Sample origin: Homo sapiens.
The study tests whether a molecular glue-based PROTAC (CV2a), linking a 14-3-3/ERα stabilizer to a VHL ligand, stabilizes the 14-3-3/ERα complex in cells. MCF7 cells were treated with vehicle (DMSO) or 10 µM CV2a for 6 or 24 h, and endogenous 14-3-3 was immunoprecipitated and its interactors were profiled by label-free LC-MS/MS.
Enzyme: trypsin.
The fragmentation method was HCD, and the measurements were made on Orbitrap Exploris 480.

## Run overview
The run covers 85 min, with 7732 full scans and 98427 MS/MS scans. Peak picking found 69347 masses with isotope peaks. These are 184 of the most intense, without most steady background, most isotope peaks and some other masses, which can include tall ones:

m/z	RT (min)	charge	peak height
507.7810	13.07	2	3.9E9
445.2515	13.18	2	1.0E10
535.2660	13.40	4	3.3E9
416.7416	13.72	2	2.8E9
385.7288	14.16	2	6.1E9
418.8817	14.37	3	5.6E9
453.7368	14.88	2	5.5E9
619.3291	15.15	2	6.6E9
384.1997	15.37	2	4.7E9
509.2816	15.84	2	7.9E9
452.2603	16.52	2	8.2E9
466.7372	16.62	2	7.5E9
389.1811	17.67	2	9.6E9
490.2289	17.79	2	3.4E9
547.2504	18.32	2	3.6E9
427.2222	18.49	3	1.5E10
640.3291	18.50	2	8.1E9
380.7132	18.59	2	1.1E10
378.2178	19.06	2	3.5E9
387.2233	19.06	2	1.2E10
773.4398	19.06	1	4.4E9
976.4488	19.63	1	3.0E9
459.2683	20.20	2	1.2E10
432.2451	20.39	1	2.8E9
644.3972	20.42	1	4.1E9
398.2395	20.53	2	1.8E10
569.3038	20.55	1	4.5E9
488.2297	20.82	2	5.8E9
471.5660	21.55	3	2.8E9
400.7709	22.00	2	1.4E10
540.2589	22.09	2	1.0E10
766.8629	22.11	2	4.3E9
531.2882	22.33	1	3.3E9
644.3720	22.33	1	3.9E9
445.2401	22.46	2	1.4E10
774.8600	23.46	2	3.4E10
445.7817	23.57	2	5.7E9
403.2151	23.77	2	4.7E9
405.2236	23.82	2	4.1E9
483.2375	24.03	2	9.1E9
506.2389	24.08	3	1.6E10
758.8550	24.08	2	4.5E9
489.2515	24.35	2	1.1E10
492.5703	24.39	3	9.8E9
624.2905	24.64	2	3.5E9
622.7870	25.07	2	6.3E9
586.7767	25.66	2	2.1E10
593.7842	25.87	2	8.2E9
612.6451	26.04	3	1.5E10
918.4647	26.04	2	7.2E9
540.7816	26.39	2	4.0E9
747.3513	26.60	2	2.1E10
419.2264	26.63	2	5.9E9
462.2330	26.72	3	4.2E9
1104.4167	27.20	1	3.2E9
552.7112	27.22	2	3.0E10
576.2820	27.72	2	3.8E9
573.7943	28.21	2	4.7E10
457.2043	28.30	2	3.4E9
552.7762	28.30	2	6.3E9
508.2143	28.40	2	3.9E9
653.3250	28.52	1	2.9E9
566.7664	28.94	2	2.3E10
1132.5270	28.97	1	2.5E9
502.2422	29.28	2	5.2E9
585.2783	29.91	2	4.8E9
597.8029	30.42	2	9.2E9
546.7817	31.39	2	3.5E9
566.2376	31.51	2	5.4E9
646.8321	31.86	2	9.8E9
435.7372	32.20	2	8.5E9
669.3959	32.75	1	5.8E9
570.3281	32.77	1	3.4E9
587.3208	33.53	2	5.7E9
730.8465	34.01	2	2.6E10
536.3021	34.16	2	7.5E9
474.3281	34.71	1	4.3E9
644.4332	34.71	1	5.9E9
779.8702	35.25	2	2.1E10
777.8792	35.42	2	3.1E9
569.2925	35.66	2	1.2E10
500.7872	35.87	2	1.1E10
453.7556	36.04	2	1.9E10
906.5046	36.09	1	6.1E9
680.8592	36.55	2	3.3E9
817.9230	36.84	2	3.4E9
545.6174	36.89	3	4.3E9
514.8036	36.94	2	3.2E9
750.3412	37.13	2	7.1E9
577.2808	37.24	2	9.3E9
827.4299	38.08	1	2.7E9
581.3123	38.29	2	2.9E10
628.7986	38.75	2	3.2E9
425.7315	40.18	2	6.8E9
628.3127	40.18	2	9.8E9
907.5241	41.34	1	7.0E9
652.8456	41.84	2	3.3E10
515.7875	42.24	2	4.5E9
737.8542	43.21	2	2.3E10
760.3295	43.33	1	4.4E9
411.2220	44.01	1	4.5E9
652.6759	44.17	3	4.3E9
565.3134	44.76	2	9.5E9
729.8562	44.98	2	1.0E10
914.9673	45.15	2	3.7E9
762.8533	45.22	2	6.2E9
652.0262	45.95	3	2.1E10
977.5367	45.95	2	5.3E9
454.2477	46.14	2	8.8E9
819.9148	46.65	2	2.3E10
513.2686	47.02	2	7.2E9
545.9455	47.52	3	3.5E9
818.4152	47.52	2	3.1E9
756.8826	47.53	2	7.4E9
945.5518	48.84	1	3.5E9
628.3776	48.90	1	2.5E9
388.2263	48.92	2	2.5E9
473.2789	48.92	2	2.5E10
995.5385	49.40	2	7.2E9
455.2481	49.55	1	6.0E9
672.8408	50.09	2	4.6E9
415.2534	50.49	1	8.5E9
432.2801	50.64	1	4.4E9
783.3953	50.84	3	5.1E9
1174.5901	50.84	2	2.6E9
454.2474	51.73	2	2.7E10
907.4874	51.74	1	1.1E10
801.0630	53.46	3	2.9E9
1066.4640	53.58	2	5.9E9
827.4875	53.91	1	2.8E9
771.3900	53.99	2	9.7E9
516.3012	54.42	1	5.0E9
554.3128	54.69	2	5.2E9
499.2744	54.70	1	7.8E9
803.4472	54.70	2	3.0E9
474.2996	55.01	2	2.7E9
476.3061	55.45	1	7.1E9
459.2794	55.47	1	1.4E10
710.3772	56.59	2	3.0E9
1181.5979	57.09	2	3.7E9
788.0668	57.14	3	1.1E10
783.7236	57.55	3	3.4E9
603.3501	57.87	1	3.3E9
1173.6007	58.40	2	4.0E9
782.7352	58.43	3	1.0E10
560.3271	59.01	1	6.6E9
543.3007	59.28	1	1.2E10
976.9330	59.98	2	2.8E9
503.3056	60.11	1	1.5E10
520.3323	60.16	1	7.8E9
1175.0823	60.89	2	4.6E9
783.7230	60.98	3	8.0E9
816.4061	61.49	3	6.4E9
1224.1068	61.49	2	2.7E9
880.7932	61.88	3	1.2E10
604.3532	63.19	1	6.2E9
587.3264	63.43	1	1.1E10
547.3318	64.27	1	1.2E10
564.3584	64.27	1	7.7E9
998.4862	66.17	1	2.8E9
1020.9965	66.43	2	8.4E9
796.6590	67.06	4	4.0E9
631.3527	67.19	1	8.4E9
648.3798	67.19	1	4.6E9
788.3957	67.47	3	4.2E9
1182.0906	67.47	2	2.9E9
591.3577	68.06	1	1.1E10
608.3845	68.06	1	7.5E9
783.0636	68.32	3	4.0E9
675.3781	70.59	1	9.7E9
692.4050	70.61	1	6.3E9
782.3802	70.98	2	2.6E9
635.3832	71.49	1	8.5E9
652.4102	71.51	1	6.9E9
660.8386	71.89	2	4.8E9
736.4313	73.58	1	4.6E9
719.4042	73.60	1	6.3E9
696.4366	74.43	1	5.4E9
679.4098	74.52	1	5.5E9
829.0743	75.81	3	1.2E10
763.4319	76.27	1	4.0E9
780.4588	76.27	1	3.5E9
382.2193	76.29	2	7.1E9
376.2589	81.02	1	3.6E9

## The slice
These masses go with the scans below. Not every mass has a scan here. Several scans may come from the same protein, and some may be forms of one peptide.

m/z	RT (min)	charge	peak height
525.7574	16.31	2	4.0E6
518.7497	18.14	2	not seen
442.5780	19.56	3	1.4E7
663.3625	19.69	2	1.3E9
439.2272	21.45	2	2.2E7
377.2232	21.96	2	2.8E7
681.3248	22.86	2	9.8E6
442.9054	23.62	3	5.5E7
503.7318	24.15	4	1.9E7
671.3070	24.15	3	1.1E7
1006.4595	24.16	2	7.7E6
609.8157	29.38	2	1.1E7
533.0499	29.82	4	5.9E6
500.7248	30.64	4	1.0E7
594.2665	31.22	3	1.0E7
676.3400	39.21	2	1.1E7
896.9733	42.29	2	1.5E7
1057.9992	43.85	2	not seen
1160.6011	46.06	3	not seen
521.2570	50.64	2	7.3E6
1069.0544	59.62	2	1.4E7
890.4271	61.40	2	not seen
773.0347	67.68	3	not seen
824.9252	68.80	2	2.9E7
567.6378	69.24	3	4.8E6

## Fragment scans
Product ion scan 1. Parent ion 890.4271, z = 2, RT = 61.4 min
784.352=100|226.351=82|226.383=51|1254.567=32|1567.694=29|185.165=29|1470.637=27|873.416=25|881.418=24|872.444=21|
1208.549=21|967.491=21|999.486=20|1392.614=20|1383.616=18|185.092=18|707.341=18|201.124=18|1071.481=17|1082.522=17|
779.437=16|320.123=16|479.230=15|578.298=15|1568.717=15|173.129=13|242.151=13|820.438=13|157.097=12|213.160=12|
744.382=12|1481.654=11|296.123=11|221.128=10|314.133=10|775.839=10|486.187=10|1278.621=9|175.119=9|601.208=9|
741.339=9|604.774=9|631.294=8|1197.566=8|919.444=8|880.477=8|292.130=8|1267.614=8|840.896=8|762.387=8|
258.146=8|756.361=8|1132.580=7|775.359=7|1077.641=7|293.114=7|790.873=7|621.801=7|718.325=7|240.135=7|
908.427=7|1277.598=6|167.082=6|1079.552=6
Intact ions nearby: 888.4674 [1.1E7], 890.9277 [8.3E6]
Peptide: VLPSEGDDFLEVNSMK (0.99)
From: Microtubule cross-linking factor 2 (MTCL2, O94964)
Assigned peaks:
a2	185.165
b2	213.160
y4	479.230
int. PSEGD	486.187
y5	578.298
int. PSEGDD	601.208
y6	707.341
y14-17(2+)	775.839
y14(2+)	784.352
y15(2+)	840.896
precursor-18(2+)	881.418
y8	967.491
y9	1082.522
y11	1254.567
y12	1383.616
y13	1470.637
y14	1567.694
Likely co-fragmented peptide: SLVSWHYC[Carbamidomethyl]MIDIEK, 2+, precursor 890.92. Ions: b2 201.124, y7 908.427, y8 1071.481, y9 1208.549, b11 1392.614, y11 1481.654

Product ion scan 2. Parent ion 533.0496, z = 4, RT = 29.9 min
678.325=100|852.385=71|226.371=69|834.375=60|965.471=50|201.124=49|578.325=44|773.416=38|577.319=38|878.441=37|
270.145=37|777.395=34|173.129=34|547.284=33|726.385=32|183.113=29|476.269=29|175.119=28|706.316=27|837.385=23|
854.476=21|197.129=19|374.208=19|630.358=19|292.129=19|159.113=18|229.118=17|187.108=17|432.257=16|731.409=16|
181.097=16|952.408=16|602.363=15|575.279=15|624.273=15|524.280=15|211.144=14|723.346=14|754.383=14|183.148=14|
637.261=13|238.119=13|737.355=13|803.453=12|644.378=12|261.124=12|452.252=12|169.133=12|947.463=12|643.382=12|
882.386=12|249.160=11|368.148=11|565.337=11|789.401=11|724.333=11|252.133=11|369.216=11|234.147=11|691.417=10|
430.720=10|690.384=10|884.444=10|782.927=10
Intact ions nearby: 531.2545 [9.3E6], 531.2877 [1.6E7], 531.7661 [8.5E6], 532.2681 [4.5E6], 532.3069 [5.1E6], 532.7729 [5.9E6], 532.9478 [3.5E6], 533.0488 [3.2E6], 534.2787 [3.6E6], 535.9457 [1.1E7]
Peptide: IPSAPVIPTHQASVTTERPK (0.90)
From: Oxysterol-binding protein-related protein 7 (OSBPL7, Q9BZF2)
Assigned peaks:
a2	183.148
b2	211.144
b4	369.216
b6	565.337
y5	630.358
y13(2+)	726.385
y6	731.409
y14(2+)	782.927

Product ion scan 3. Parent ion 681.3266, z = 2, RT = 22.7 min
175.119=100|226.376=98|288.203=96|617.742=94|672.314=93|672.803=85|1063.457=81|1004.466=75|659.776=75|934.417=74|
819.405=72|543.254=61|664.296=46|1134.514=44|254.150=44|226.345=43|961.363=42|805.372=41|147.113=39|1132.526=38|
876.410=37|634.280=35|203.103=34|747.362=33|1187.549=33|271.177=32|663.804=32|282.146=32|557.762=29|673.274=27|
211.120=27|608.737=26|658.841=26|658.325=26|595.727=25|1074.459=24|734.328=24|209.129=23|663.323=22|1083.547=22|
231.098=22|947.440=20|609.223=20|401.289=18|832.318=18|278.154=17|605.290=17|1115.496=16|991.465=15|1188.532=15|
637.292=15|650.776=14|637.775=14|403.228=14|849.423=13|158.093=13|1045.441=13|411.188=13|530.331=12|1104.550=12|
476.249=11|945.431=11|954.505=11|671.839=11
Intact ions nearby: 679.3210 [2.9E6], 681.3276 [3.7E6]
Peptide: ARAEDC[Carbamidomethyl]EELLR (0.99)
From: Leucine-rich repeat and calponin homology domain-containing protein 1 (LRCH1, Q9Y2L9)
Assigned peaks:
y1-17	158.093
y1	175.119
b2-17	211.120
y2-17	271.177
y2	288.203
y3	401.289
y4	530.331
b5	543.254
y10-17(2+)	637.292
precursor-18(2+)	672.314
precursor-17(2+)	672.803
y6	819.405
b7	832.318
y7	934.417
b8	961.363
y8-18	1045.441
y8	1063.457
b9	1074.459
y9	1134.514
b10	1187.549

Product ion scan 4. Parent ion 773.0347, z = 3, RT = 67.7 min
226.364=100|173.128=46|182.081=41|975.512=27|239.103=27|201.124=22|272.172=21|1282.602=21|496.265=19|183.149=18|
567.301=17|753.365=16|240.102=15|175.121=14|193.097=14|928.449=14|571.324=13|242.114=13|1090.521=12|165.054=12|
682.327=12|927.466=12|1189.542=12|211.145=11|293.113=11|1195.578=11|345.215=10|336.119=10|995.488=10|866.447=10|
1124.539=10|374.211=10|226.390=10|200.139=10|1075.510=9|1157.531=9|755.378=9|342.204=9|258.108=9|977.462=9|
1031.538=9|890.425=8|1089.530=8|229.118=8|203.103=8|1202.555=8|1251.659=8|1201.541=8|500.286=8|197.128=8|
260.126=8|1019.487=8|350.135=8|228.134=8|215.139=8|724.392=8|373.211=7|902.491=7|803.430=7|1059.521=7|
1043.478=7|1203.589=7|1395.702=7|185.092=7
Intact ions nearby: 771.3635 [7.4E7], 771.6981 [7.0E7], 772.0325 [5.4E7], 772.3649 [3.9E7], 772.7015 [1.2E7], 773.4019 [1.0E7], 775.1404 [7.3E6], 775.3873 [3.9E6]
Peptide: SLYGDLDSALSAEELADAPHSR (0.99)
From: Microtubule cross-linking factor 2 (MTCL2, O94964)
Assigned peaks:
a2	173.128
y1	175.121
b2	201.124
int. ADA	258.108
int. YGD	336.119
y4	496.265
y5	567.301
y6	682.327
y7	753.365
y8	866.447
y19(2+)	977.462
y9	995.488
b20-18(2+)	1019.487
y10	1124.539
y11	1195.578
y12	1282.602
y13	1395.702

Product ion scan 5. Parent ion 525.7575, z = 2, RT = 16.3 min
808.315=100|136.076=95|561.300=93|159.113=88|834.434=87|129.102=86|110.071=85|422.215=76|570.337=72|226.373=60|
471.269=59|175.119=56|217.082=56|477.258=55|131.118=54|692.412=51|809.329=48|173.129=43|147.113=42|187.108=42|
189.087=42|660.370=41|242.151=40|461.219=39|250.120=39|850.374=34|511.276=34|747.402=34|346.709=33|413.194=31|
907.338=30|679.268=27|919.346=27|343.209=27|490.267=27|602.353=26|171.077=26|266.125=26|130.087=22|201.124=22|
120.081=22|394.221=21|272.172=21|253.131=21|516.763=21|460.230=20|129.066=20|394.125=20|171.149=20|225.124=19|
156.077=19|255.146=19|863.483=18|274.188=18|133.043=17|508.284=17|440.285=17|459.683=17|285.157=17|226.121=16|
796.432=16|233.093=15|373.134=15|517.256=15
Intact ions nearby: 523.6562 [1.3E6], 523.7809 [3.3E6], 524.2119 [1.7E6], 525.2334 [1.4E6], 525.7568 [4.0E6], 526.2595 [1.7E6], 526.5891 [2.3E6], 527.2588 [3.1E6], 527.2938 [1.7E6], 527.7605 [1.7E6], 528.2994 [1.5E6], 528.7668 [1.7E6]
Peptide: TDSSVASEVR (0.99)
From: Lipolysis-stimulated lipoprotein receptor (LSR, Q86X29)
Assigned peaks:
y1	175.119
a2	189.087
b2	217.082
y2	274.188
b4-18	373.134
y4	490.267
y5	561.300
y6	660.370
y7	747.402
y8	834.434

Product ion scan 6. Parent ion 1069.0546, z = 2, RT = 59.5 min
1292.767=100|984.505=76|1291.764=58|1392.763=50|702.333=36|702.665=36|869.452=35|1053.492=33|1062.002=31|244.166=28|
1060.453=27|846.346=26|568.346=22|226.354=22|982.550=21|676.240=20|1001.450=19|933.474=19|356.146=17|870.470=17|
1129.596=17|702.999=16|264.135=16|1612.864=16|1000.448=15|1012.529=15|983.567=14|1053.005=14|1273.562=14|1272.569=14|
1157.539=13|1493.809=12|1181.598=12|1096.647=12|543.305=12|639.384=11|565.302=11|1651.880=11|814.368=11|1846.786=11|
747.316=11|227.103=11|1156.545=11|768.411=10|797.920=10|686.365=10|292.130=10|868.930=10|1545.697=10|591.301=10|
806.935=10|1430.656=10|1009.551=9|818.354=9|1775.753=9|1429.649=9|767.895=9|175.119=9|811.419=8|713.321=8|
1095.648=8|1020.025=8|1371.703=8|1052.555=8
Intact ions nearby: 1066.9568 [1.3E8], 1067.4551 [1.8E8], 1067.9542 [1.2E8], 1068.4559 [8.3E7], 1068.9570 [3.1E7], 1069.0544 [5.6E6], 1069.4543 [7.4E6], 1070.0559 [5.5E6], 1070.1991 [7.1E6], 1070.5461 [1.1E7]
Peptide: none found

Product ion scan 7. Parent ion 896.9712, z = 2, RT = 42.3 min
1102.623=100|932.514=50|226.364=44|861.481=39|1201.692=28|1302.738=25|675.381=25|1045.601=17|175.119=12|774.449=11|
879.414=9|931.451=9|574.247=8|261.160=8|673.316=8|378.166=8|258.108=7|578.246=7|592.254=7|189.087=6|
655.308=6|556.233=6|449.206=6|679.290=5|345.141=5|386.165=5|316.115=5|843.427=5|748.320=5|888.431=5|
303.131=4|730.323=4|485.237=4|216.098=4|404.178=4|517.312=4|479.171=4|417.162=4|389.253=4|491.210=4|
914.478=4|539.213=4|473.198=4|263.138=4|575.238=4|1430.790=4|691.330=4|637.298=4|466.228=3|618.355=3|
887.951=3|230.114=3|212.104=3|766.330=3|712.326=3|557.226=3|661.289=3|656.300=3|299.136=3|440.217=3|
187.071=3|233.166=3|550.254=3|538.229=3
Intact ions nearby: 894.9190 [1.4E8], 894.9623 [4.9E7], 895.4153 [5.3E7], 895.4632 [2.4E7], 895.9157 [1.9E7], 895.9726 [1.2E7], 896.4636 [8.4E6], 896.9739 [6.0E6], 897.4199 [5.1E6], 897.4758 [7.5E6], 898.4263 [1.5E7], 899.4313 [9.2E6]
Peptide: STSSQTVGLASVGTQTIR (0.99)
From: Microtubule cross-linking factor 2 (MTCL2, O94964)
Assigned peaks:
y1	175.119
b2	189.087
int. QT-18	212.104
int. SQ	216.098
int. QT	230.114
b3-18	258.108
int. SSQ	303.131
b4-18	345.141
y3	389.253
int. TSSQ	404.178
b5-18	473.198
b5	491.210
y4	517.312
b6-18	574.247
b6-17	575.238
b6	592.254
y5	618.355
b7-18	673.316
y6	675.381
b7	691.330
y7	774.449
b9-18	843.427
y8	861.481
y9	932.514
y10	1045.601
y11	1102.623
y12	1201.692
y13	1302.738
y14	1430.790

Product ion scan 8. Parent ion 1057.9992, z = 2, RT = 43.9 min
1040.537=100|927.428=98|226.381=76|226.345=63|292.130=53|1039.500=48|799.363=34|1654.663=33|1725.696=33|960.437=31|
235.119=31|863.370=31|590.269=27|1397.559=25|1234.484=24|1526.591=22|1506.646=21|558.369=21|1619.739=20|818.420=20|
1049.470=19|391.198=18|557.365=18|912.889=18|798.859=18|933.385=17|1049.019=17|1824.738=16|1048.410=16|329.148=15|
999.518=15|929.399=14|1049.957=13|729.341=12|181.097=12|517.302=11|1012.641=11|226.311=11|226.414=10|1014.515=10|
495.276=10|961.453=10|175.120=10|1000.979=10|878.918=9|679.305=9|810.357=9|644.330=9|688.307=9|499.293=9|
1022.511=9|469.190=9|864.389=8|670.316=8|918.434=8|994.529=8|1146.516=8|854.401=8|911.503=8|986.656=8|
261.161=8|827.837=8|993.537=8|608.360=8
Peptide: IFPHLC[Carbamidomethyl]SLC[Carbamidomethyl]NVEC[Carbamidomethyl]SHLK isolated at M+1 (0.70); else something unlisted (0.30)
From: Zinc finger protein 638 (ZNF638, Q14966), if the peptide is right
Assigned peaks:
b2	261.161
b4	495.276
b5	608.360
y5	644.330
y13(2+)	810.357
y14(2+)	878.918
y15-18(2+)	918.434
y15(2+)	927.428
y16(2+)	1000.979
y9	1146.516
y12	1506.646
y13	1619.739

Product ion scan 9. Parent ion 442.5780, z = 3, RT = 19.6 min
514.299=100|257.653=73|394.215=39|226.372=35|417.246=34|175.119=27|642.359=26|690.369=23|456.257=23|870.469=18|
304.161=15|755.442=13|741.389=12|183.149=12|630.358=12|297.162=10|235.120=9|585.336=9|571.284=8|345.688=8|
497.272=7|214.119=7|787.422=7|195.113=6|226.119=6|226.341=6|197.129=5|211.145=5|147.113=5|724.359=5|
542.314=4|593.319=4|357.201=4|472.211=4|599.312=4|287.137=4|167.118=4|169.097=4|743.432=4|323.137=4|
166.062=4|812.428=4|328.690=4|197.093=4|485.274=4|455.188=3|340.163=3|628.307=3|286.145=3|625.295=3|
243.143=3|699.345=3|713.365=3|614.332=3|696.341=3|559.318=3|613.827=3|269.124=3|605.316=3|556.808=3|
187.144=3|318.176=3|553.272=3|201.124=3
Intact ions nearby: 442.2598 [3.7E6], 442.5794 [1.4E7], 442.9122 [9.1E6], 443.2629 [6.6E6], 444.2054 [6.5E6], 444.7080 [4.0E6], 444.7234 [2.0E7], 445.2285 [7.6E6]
Peptide: LSARGAQGAPLER (0.55); else LSARGAQGALPER (0.20); else something unlisted (0.25)
Two adjacent residues could be the other way round.
Assigned peaks (top candidate):
int. AP	169.097
y1	175.119
int. PL-28	183.149
b2	201.124
int. PL	211.145
int. GAP	226.119
b5(2+)	243.143
y4(2+)	257.653
y2-17	287.137
y2	304.161
y3	417.246
y4-17	497.272
y4	514.299
y5	585.336
y6	642.359

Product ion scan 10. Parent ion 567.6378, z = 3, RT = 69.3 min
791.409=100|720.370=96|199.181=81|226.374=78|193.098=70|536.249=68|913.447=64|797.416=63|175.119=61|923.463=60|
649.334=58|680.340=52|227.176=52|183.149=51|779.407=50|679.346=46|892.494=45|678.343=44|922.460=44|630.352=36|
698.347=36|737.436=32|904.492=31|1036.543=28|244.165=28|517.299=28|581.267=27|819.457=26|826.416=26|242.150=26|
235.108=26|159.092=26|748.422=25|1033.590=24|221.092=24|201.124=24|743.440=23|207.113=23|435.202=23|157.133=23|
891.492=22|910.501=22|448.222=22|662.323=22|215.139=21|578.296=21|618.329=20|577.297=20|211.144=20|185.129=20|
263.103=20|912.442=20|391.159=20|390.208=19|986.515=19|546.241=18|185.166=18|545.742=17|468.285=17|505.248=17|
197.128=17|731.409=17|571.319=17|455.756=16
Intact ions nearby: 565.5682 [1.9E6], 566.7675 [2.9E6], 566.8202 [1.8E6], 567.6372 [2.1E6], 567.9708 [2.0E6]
Peptide: VHSSLSSVLAALTMER (0.99)
From: Oxysterol-binding protein-related protein 7 (OSBPL7, Q9BZF2)
Assigned peaks:
y1	175.119
b8-18(2+)	390.208
y3	435.202
b9(2+)	455.756
y4	536.249
y5	649.334
b7-18	680.340
b7	698.347
y6	720.370
b8-18	779.407
y7	791.409
b8	797.416
b9-18	892.494
y8	904.492
b9	910.501

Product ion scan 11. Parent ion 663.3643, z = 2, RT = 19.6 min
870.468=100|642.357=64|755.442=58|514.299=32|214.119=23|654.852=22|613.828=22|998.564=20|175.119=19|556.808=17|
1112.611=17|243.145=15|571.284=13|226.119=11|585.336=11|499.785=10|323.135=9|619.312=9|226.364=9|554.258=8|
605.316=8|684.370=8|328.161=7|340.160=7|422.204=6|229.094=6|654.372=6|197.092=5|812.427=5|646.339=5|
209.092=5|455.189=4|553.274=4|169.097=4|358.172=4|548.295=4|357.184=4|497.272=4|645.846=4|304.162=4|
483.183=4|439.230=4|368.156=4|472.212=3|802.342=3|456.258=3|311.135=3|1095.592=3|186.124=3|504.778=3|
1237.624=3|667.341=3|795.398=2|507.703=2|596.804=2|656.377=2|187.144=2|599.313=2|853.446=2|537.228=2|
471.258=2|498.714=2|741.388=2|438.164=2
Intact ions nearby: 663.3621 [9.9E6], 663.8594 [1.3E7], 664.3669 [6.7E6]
Peptide: LSARGAQGALPER (0.80); else something unlisted (0.20)
From: Death-inducer obliterator 1 (DIDO1, Q9BTC0), if the peptide is right
Assigned peaks:
y1	175.119
y2	304.162
int. AQGA	328.161
y4-17	497.272
y4	514.299
y5	585.336
y6	642.357
precursor-17(2+)	654.852

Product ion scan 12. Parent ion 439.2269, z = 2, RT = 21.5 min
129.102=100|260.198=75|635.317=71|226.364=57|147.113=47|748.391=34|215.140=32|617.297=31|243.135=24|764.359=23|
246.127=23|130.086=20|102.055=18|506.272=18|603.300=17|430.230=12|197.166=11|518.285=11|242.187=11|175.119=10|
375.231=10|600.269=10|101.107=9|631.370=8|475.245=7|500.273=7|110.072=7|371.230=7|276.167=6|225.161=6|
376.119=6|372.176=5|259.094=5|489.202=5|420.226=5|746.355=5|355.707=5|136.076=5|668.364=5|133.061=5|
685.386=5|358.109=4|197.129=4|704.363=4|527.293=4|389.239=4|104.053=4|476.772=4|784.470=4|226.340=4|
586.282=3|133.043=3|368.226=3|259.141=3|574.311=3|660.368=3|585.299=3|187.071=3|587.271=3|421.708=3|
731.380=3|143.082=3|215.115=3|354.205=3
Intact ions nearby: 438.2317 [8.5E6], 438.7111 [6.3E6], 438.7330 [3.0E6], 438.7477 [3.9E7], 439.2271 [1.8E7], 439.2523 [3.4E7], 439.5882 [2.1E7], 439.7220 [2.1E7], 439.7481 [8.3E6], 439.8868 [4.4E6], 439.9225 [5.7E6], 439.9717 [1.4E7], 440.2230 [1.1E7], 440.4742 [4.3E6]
Peptide: LEEMVTR (0.95)
From: Tumor susceptibility gene 101 protein (TSG101, Q99816)
Assigned peaks:
imm E	102.055
imm M	104.053
y1	175.119
a2	215.140
b2	243.135
y2-17	259.141
y2	276.167
b3	372.176
y3	375.231
int. EEMV	489.202
y4	506.272
y5-18	617.297
y5	635.317
y6-18	746.355
y6	764.359
Likely co-fragmented peptide: KKLEGELEELK, 3+, precursor 439.25. Ions: y1 147.113, y2 260.198, y3 389.239, y4 518.285, y5 631.370, b6 685.386

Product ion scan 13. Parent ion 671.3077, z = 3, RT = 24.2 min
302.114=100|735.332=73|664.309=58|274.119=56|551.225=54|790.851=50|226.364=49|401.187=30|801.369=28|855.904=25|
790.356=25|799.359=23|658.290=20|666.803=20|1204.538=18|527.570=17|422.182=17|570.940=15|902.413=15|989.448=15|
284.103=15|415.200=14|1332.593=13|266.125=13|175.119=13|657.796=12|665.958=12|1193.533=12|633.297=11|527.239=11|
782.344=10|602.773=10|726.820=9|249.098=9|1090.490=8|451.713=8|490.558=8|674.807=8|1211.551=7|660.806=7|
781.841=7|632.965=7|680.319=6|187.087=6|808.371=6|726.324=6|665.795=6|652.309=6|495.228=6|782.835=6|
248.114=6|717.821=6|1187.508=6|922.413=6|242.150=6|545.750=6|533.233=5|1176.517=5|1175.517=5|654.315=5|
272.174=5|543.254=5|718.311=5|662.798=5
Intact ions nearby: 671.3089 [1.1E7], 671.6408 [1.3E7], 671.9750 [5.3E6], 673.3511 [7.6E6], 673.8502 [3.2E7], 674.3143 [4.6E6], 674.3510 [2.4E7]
Peptide: DWIQHQNTSTHIESC[Carbamidomethyl]R (0.99)
From: Zinc finger protein 638 (ZNF638, Q14966)
Assigned peaks:
y1	175.119
int. IQ	242.150
int. QH	266.125
a2	274.119
b2-18	284.103
b2	302.114
y6(2+)	401.187
b3	415.200
y3	422.182
y7(2+)	451.713
y8(2+)	495.228
b4	543.254
y9(2+)	545.750
y4	551.225
y14(3+)	570.940
y10(2+)	602.773
y15(3+)	632.965
y15(3+) iso1	633.297
y11-18(2+)	657.796
y11-17(2+)	658.290
y5	664.309
b11-18(2+)	665.795
y11(2+)	666.803
b11(2+)	674.807
b5	680.319
y12-18(2+)	726.324
y12-17(2+)	726.820
y12(2+)	735.332
y13-17(2+)	790.851
y13(2+)	799.359
y6	801.369
b6	808.371
y14(2+)	855.904
y7	902.413
b7	922.413
y8	989.448
y9	1090.490
y10-17	1187.508
b10-18	1193.533
y10	1204.538
b10	1211.551
y11	1332.593

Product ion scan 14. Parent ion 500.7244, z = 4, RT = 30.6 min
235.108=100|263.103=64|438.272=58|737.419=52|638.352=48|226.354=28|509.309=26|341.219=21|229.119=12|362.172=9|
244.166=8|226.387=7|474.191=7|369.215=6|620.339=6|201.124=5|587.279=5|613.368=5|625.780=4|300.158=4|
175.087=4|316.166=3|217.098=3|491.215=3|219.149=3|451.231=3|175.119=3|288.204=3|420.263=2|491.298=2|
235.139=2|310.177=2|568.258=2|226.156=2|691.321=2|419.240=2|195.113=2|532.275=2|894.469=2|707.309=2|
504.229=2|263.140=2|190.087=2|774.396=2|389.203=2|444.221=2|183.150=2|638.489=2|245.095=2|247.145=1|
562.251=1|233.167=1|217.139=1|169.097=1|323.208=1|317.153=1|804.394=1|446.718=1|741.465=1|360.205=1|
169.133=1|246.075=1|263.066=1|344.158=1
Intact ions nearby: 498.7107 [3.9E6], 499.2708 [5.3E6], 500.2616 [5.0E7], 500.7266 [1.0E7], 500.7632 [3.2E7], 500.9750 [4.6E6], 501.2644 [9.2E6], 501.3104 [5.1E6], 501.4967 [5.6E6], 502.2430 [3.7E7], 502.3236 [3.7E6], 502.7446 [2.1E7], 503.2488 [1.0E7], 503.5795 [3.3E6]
Peptide: SRDDLYDQDDSRDFPR (0.90)
From: Lipolysis-stimulated lipoprotein receptor (LSR, Q86X29)
Assigned peaks:
y1	175.119
y6(2+)	389.203
y3	419.240
y7(2+)	446.718
b4	474.191
y8(2+)	504.229
y9(2+)	568.258
b5	587.279
y10(2+)	625.780
y11(2+)	707.309
Likely co-fragmented peptide: DFVEAPPPK, 2+, precursor 500.26. Ions: y2 244.166, b2 263.103, y3 341.219, b3 362.172, y4 438.272, b4 491.215, y5 509.309, b5 562.251, y6 638.352, y7 737.419

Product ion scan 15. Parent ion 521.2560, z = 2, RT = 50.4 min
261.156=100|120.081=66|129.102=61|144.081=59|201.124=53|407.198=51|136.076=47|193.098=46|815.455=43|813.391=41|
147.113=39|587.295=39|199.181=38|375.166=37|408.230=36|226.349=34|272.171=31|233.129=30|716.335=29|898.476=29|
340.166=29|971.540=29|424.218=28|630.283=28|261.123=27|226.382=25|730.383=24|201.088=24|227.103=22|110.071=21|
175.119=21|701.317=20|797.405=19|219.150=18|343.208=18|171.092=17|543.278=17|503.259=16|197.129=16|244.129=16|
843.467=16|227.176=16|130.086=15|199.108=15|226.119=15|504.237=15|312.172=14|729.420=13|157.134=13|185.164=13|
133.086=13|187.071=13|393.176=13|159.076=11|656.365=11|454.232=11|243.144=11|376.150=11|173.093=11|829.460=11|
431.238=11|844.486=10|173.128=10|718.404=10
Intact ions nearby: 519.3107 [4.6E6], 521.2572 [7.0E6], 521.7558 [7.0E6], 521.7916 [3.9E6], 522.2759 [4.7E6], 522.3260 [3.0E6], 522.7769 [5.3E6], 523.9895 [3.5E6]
Peptide: DLPEWEPR (0.99)
From: Microtubule cross-linking factor 2 (MTCL2, O94964)
Assigned peaks:
y1	175.119
a2	201.124
y2	272.171
y6(2+)	407.198
y4	587.295
y5	716.335
y6	813.391

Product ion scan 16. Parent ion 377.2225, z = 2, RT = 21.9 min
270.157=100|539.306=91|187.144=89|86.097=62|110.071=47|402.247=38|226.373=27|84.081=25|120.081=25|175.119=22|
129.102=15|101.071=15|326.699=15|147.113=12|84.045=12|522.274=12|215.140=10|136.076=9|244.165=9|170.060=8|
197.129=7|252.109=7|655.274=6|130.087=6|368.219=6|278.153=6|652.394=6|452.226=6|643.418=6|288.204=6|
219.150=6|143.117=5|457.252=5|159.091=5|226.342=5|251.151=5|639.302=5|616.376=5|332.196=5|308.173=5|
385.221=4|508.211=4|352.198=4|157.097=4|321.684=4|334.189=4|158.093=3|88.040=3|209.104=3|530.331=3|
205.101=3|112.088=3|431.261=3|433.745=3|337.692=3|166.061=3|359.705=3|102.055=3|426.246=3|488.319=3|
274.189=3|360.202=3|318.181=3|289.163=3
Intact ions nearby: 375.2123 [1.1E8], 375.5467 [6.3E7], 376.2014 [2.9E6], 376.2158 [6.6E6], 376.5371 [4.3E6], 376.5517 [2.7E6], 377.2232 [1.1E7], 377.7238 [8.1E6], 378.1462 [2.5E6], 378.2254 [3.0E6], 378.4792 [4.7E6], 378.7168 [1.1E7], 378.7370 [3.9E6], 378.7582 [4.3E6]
Peptide: TIHIGGR (0.95)
From: Death-inducer obliterator 1 (DIDO1, Q9BTC0)
Assigned peaks:
imm L/I	86.097
imm H	110.071
imm R-17	112.088
y1-17	158.093
y1	175.119
a2	187.144
b2-18	197.129
b2	215.140
int. IH	251.151
y5(2+)	270.157
y3	289.163
int. HIG	308.173
y6(2+)	326.699
b3-18	334.189
b3	352.198
precursor-18(2+)	368.219
y4-17	385.221
y4	402.247
y5-17	522.274
y5	539.306
y6	652.394

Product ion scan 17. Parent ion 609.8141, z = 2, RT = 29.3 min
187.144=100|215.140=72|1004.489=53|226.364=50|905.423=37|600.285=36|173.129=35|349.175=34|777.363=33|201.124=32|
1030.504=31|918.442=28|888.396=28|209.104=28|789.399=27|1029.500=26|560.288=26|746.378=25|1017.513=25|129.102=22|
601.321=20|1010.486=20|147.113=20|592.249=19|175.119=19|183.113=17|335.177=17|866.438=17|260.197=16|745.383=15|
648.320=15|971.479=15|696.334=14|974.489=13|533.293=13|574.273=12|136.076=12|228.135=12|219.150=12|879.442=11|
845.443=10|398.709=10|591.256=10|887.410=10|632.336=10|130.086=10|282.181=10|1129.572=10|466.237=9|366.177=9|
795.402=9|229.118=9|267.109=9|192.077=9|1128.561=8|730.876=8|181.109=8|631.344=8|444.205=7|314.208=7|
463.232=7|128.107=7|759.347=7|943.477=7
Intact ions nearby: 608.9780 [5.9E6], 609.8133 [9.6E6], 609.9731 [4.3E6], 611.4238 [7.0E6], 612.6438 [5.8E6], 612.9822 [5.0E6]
Peptide: TLVQEDSADLK (0.99)
From: Microtubule cross-linking factor 2 (MTCL2, O94964)
Assigned peaks:
y1-18	129.102
y1-17	130.086
y1	147.113
a2	187.144
b2	215.140
y2	260.197
b3	314.208
y8-18(2+)	444.205
y5	533.293
y6	648.320
y7-18	759.347
y7	777.363
y8-18	887.410
y8-17	888.396
y8	905.423
y9	1004.489

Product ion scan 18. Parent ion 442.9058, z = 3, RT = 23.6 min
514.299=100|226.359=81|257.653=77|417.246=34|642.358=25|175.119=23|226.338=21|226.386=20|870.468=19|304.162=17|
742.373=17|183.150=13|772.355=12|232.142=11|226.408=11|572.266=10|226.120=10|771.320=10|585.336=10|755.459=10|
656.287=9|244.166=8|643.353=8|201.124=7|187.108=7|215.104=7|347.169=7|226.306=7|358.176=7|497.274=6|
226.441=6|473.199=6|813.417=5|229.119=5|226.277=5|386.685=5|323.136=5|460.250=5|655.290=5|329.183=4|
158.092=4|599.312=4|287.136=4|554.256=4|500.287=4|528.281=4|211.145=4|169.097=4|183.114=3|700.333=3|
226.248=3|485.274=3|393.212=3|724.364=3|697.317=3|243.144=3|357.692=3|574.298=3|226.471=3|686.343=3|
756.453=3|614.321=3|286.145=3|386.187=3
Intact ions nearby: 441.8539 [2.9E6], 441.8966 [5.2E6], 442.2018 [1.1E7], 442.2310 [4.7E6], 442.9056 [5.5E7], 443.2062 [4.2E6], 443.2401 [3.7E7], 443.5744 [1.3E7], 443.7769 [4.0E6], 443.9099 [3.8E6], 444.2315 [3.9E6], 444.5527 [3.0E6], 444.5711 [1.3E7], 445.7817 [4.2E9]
Peptide: LSARGAQ[Deamidated]GAPLER (0.55); else LSARGAQ[Deamidated]GALPER (0.15); else something unlisted (0.30)
Two adjacent residues could be the other way round.
Assigned peaks (top candidate):
y1-17	158.092
int. AP	169.097
y1	175.119
b2-18	183.114
int. PL-28	183.150
b2	201.124
int. PL	211.145
int. GAP	226.120
b5(2+)	243.144
a3	244.166
y4(2+)	257.653
y2-17	287.136
y2	304.162
y3	417.246
y4-17	497.274
y4	514.299
y10(2+)	528.281
y5	585.336
y6	642.358
b9	813.417

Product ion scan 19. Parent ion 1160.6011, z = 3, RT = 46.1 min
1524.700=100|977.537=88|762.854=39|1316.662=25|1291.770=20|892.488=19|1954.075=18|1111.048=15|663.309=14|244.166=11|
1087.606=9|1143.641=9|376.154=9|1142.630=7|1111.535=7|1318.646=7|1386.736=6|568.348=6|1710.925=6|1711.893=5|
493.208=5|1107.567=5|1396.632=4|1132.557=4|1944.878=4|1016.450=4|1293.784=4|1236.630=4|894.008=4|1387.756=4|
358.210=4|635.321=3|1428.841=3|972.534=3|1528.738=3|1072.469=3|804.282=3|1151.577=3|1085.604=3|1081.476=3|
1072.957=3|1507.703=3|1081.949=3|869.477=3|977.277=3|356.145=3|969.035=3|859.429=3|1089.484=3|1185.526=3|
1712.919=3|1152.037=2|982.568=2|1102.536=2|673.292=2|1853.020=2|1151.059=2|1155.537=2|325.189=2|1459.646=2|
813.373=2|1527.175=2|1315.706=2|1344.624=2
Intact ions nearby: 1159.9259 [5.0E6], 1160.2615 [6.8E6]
Peptide: IWYHTFYN[Deamidated]ELRVAPDEHPILLTEAPLNPK isolated at M+2 (0.50); else something unlisted (0.50)
From: Beta-actin-like protein 2 (ACTBL2, Q562R1), if the peptide is right
Assigned peaks:
y2	244.166
int. PLN	325.189
y3	358.210
y5	568.348
y8	869.477
y16(2+)	892.488
y18-17(2+)	969.035
y18(2+)	977.537
y9	982.568
y23(2+)	1315.706
b11-17	1507.703
y18	1954.075

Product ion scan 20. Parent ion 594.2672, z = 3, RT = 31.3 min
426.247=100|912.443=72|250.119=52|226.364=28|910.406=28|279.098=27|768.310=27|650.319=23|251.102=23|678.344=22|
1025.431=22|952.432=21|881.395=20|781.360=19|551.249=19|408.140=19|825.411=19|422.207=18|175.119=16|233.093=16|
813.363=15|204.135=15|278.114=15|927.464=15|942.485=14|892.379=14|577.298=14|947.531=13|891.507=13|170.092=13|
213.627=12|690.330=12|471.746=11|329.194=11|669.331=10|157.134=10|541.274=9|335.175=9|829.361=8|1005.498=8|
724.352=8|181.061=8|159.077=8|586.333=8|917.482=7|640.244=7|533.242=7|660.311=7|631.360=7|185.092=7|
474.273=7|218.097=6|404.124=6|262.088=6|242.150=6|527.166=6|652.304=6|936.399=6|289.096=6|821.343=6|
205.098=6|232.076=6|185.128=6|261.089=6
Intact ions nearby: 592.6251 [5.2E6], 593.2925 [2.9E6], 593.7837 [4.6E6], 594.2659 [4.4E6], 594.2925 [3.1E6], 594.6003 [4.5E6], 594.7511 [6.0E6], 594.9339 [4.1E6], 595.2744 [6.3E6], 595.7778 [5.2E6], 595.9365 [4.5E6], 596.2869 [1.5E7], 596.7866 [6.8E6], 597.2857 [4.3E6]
Peptide: DC[Carbamidomethyl]NHLGALAC[Carbamidomethyl]QDPPGR (0.99)
From: Microtubule cross-linking factor 2 (MTCL2, O94964)
Assigned peaks:
y1	175.119
y4(2+)	213.627
int. LGA	242.150
y3	329.194
int. C[Carbamidomethyl]QD	404.124
y4	426.247
b4	527.166
y5	541.274
y6-17	652.304
y6	669.331
b7	768.310
y7	829.361
b8	881.395
b9	952.432

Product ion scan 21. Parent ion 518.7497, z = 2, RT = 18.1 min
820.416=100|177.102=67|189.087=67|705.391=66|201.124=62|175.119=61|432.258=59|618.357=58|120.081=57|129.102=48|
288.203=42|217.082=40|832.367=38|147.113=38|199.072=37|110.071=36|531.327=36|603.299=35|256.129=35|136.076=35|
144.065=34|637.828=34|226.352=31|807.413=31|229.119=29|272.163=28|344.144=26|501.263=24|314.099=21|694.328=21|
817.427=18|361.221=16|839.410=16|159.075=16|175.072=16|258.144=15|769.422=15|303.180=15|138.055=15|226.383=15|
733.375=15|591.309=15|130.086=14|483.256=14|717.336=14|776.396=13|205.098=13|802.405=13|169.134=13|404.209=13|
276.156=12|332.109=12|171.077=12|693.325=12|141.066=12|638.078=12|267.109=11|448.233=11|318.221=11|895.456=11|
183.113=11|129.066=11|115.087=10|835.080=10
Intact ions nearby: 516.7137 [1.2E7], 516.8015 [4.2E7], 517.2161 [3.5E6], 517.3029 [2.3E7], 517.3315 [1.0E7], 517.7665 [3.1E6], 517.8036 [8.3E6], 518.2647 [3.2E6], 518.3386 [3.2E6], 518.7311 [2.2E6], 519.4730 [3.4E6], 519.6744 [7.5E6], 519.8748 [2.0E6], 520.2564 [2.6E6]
Peptide: DTDSSVASVR (0.99)
From: a variant or close relative of Lipolysis-stimulated lipoprotein receptor (LSR, Q86X29)
Assigned peaks:
y1	175.119
a2	189.087
b2-18	199.072
b2	217.082
int. SVA	258.144
b3-18	314.099
b3	332.109
y3	361.221
y4	432.258
y5	531.327
y6	618.357
y7	705.391
y8-18	802.405
y8	820.416

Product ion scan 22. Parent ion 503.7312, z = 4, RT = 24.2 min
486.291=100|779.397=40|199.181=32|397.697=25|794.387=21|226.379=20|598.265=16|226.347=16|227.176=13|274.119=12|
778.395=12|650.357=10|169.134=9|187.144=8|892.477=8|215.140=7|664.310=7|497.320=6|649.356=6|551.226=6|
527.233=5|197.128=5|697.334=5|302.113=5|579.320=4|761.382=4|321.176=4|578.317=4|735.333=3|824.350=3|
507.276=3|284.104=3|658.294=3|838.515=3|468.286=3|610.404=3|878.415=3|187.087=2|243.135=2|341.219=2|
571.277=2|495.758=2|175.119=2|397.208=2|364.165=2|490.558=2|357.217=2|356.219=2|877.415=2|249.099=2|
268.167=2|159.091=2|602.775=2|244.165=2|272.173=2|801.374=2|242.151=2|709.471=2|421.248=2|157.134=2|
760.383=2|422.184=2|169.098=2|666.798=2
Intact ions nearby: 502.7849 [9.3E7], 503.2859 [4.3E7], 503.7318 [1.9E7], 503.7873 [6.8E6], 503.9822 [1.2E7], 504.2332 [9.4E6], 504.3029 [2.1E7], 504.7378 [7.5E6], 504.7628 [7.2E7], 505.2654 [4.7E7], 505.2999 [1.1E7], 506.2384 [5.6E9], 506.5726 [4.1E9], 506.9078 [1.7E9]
Same neutral mass as scan 13, at another charge and at about the same time. Recurring here: that scan's y1, y3, y4, y5, y6, y10(2+), y11(2+) and y12(2+).
Peptide: DWIQHQNTSTHIESC[Carbamidomethyl]R (0.90)
From: Zinc finger protein 638 (ZNF638, Q14966)
Assigned peaks:
imm W	159.091
y1	175.119
a2	274.119
b2-18	284.104
b2	302.113
y9(3+)	364.165
y3	422.184
y12(3+)	490.558
y4	551.226
y10(2+)	602.775
y11-17(2+)	658.294
y5	664.310
y11(2+)	666.798
y12(2+)	735.333
y6	801.374
Likely co-fragmented peptide: LLEAASVSSK, 2+, precursor 502.78. Ions: b2 227.176, y3 321.176, b3 356.219, y5 507.276, y6 578.317, y7 649.356, y8 778.395

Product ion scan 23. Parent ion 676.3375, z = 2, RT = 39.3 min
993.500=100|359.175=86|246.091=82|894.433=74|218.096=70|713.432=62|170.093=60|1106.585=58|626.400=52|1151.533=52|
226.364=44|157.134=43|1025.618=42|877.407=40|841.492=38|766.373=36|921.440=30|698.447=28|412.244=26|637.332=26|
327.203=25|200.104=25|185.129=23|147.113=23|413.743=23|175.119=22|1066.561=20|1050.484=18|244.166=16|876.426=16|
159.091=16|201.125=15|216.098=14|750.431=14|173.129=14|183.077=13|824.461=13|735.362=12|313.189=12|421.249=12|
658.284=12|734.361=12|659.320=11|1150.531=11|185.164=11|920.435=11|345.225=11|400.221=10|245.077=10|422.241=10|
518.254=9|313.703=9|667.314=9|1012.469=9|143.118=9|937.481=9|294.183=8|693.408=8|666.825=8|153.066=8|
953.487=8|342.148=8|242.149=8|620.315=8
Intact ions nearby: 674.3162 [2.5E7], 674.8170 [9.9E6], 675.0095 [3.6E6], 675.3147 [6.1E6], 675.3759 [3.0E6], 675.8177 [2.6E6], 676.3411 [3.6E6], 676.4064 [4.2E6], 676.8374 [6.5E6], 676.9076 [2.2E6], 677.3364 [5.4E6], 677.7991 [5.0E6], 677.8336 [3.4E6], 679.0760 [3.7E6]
Peptide: NMLVQESQQFK (0.99)
From: Microtubule cross-linking factor 2 (MTCL2, O94964)
Assigned peaks:
y1	147.113
a2	218.096
b2	246.091
y2	294.183
b3-17	342.148
b3	359.175
y3	422.241
y5	637.332
y6	766.373
y7-18	876.426
y7-17	877.407
y7	894.433
y8	993.500
y9	1106.585

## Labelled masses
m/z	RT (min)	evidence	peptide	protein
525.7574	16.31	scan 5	TDSSVASEVR	LSR
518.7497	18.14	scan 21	DTDSSVASVR	a variant or close relative of LSR
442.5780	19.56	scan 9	LSARGAQGAPLER (uncertain)	-
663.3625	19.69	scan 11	LSARGAQGALPER (uncertain)	DIDO1, if the peptide is right
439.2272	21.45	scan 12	LEEMVTR	TSG101
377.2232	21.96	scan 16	TIHIGGR	DIDO1
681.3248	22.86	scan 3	ARAEDC[Carbamidomethyl]EELLR	LRCH1
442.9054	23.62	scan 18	LSARGAQ[Deamidated]GAPLER (uncertain)	-
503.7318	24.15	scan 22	DWIQHQNTSTHIESC[Carbamidomethyl]R	ZNF638
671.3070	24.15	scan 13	DWIQHQNTSTHIESC[Carbamidomethyl]R	ZNF638
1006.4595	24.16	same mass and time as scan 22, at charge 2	DWIQHQNTSTHIESC[Carbamidomethyl]R	ZNF638
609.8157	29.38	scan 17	TLVQEDSADLK	MTCL2
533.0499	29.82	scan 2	IPSAPVIPTHQASVTTERPK	OSBPL7
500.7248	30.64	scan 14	SRDDLYDQDDSRDFPR	LSR
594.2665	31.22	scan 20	DC[Carbamidomethyl]NHLGALAC[Carbamidomethyl]QDPPGR	MTCL2
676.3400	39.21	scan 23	NMLVQESQQFK	MTCL2
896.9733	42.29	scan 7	STSSQTVGLASVGTQTIR	MTCL2
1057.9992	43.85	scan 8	IFPHLC[Carbamidomethyl]SLC[Carbamidomethyl]NVEC[Carbamidomethyl]SHLK isolated at M+1 (uncertain)	ZNF638, if the peptide is right
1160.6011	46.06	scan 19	IWYHTFYN[Deamidated]ELRVAPDEHPILLTEAPLNPK isolated at M+2 (uncertain)	ACTBL2, if the peptide is right
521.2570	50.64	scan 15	DLPEWEPR	MTCL2
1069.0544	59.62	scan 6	unknown	-
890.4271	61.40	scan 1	VLPSEGDDFLEVNSMK	MTCL2
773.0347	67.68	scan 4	SLYGDLDSALSAEELADAPHSR	MTCL2
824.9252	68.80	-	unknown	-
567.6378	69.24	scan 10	VHSSLSSVLAALTMER	OSBPL7

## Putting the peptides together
- Scans 1, 4, 7, 15, 17, 20 and 23: 7 peptides of Microtubule cross-linking factor 2 (MTCL2, O94964). These scans cover residues 375-385, 421-442, 778-785, 896-906, 928-943, 1221-1236 and 1367-1384 of its 1661 residues.
- Scans 2 and 10: 2 peptides of Oxysterol-binding protein-related protein 7 (OSBPL7, Q9BZF2). These scans cover residues 224-243 and 310-325 of its 842 residues.
- Scans 5, 14 and 21: 3 peptides of Lipolysis-stimulated lipoprotein receptor (LSR, Q86X29) or of its close relatives.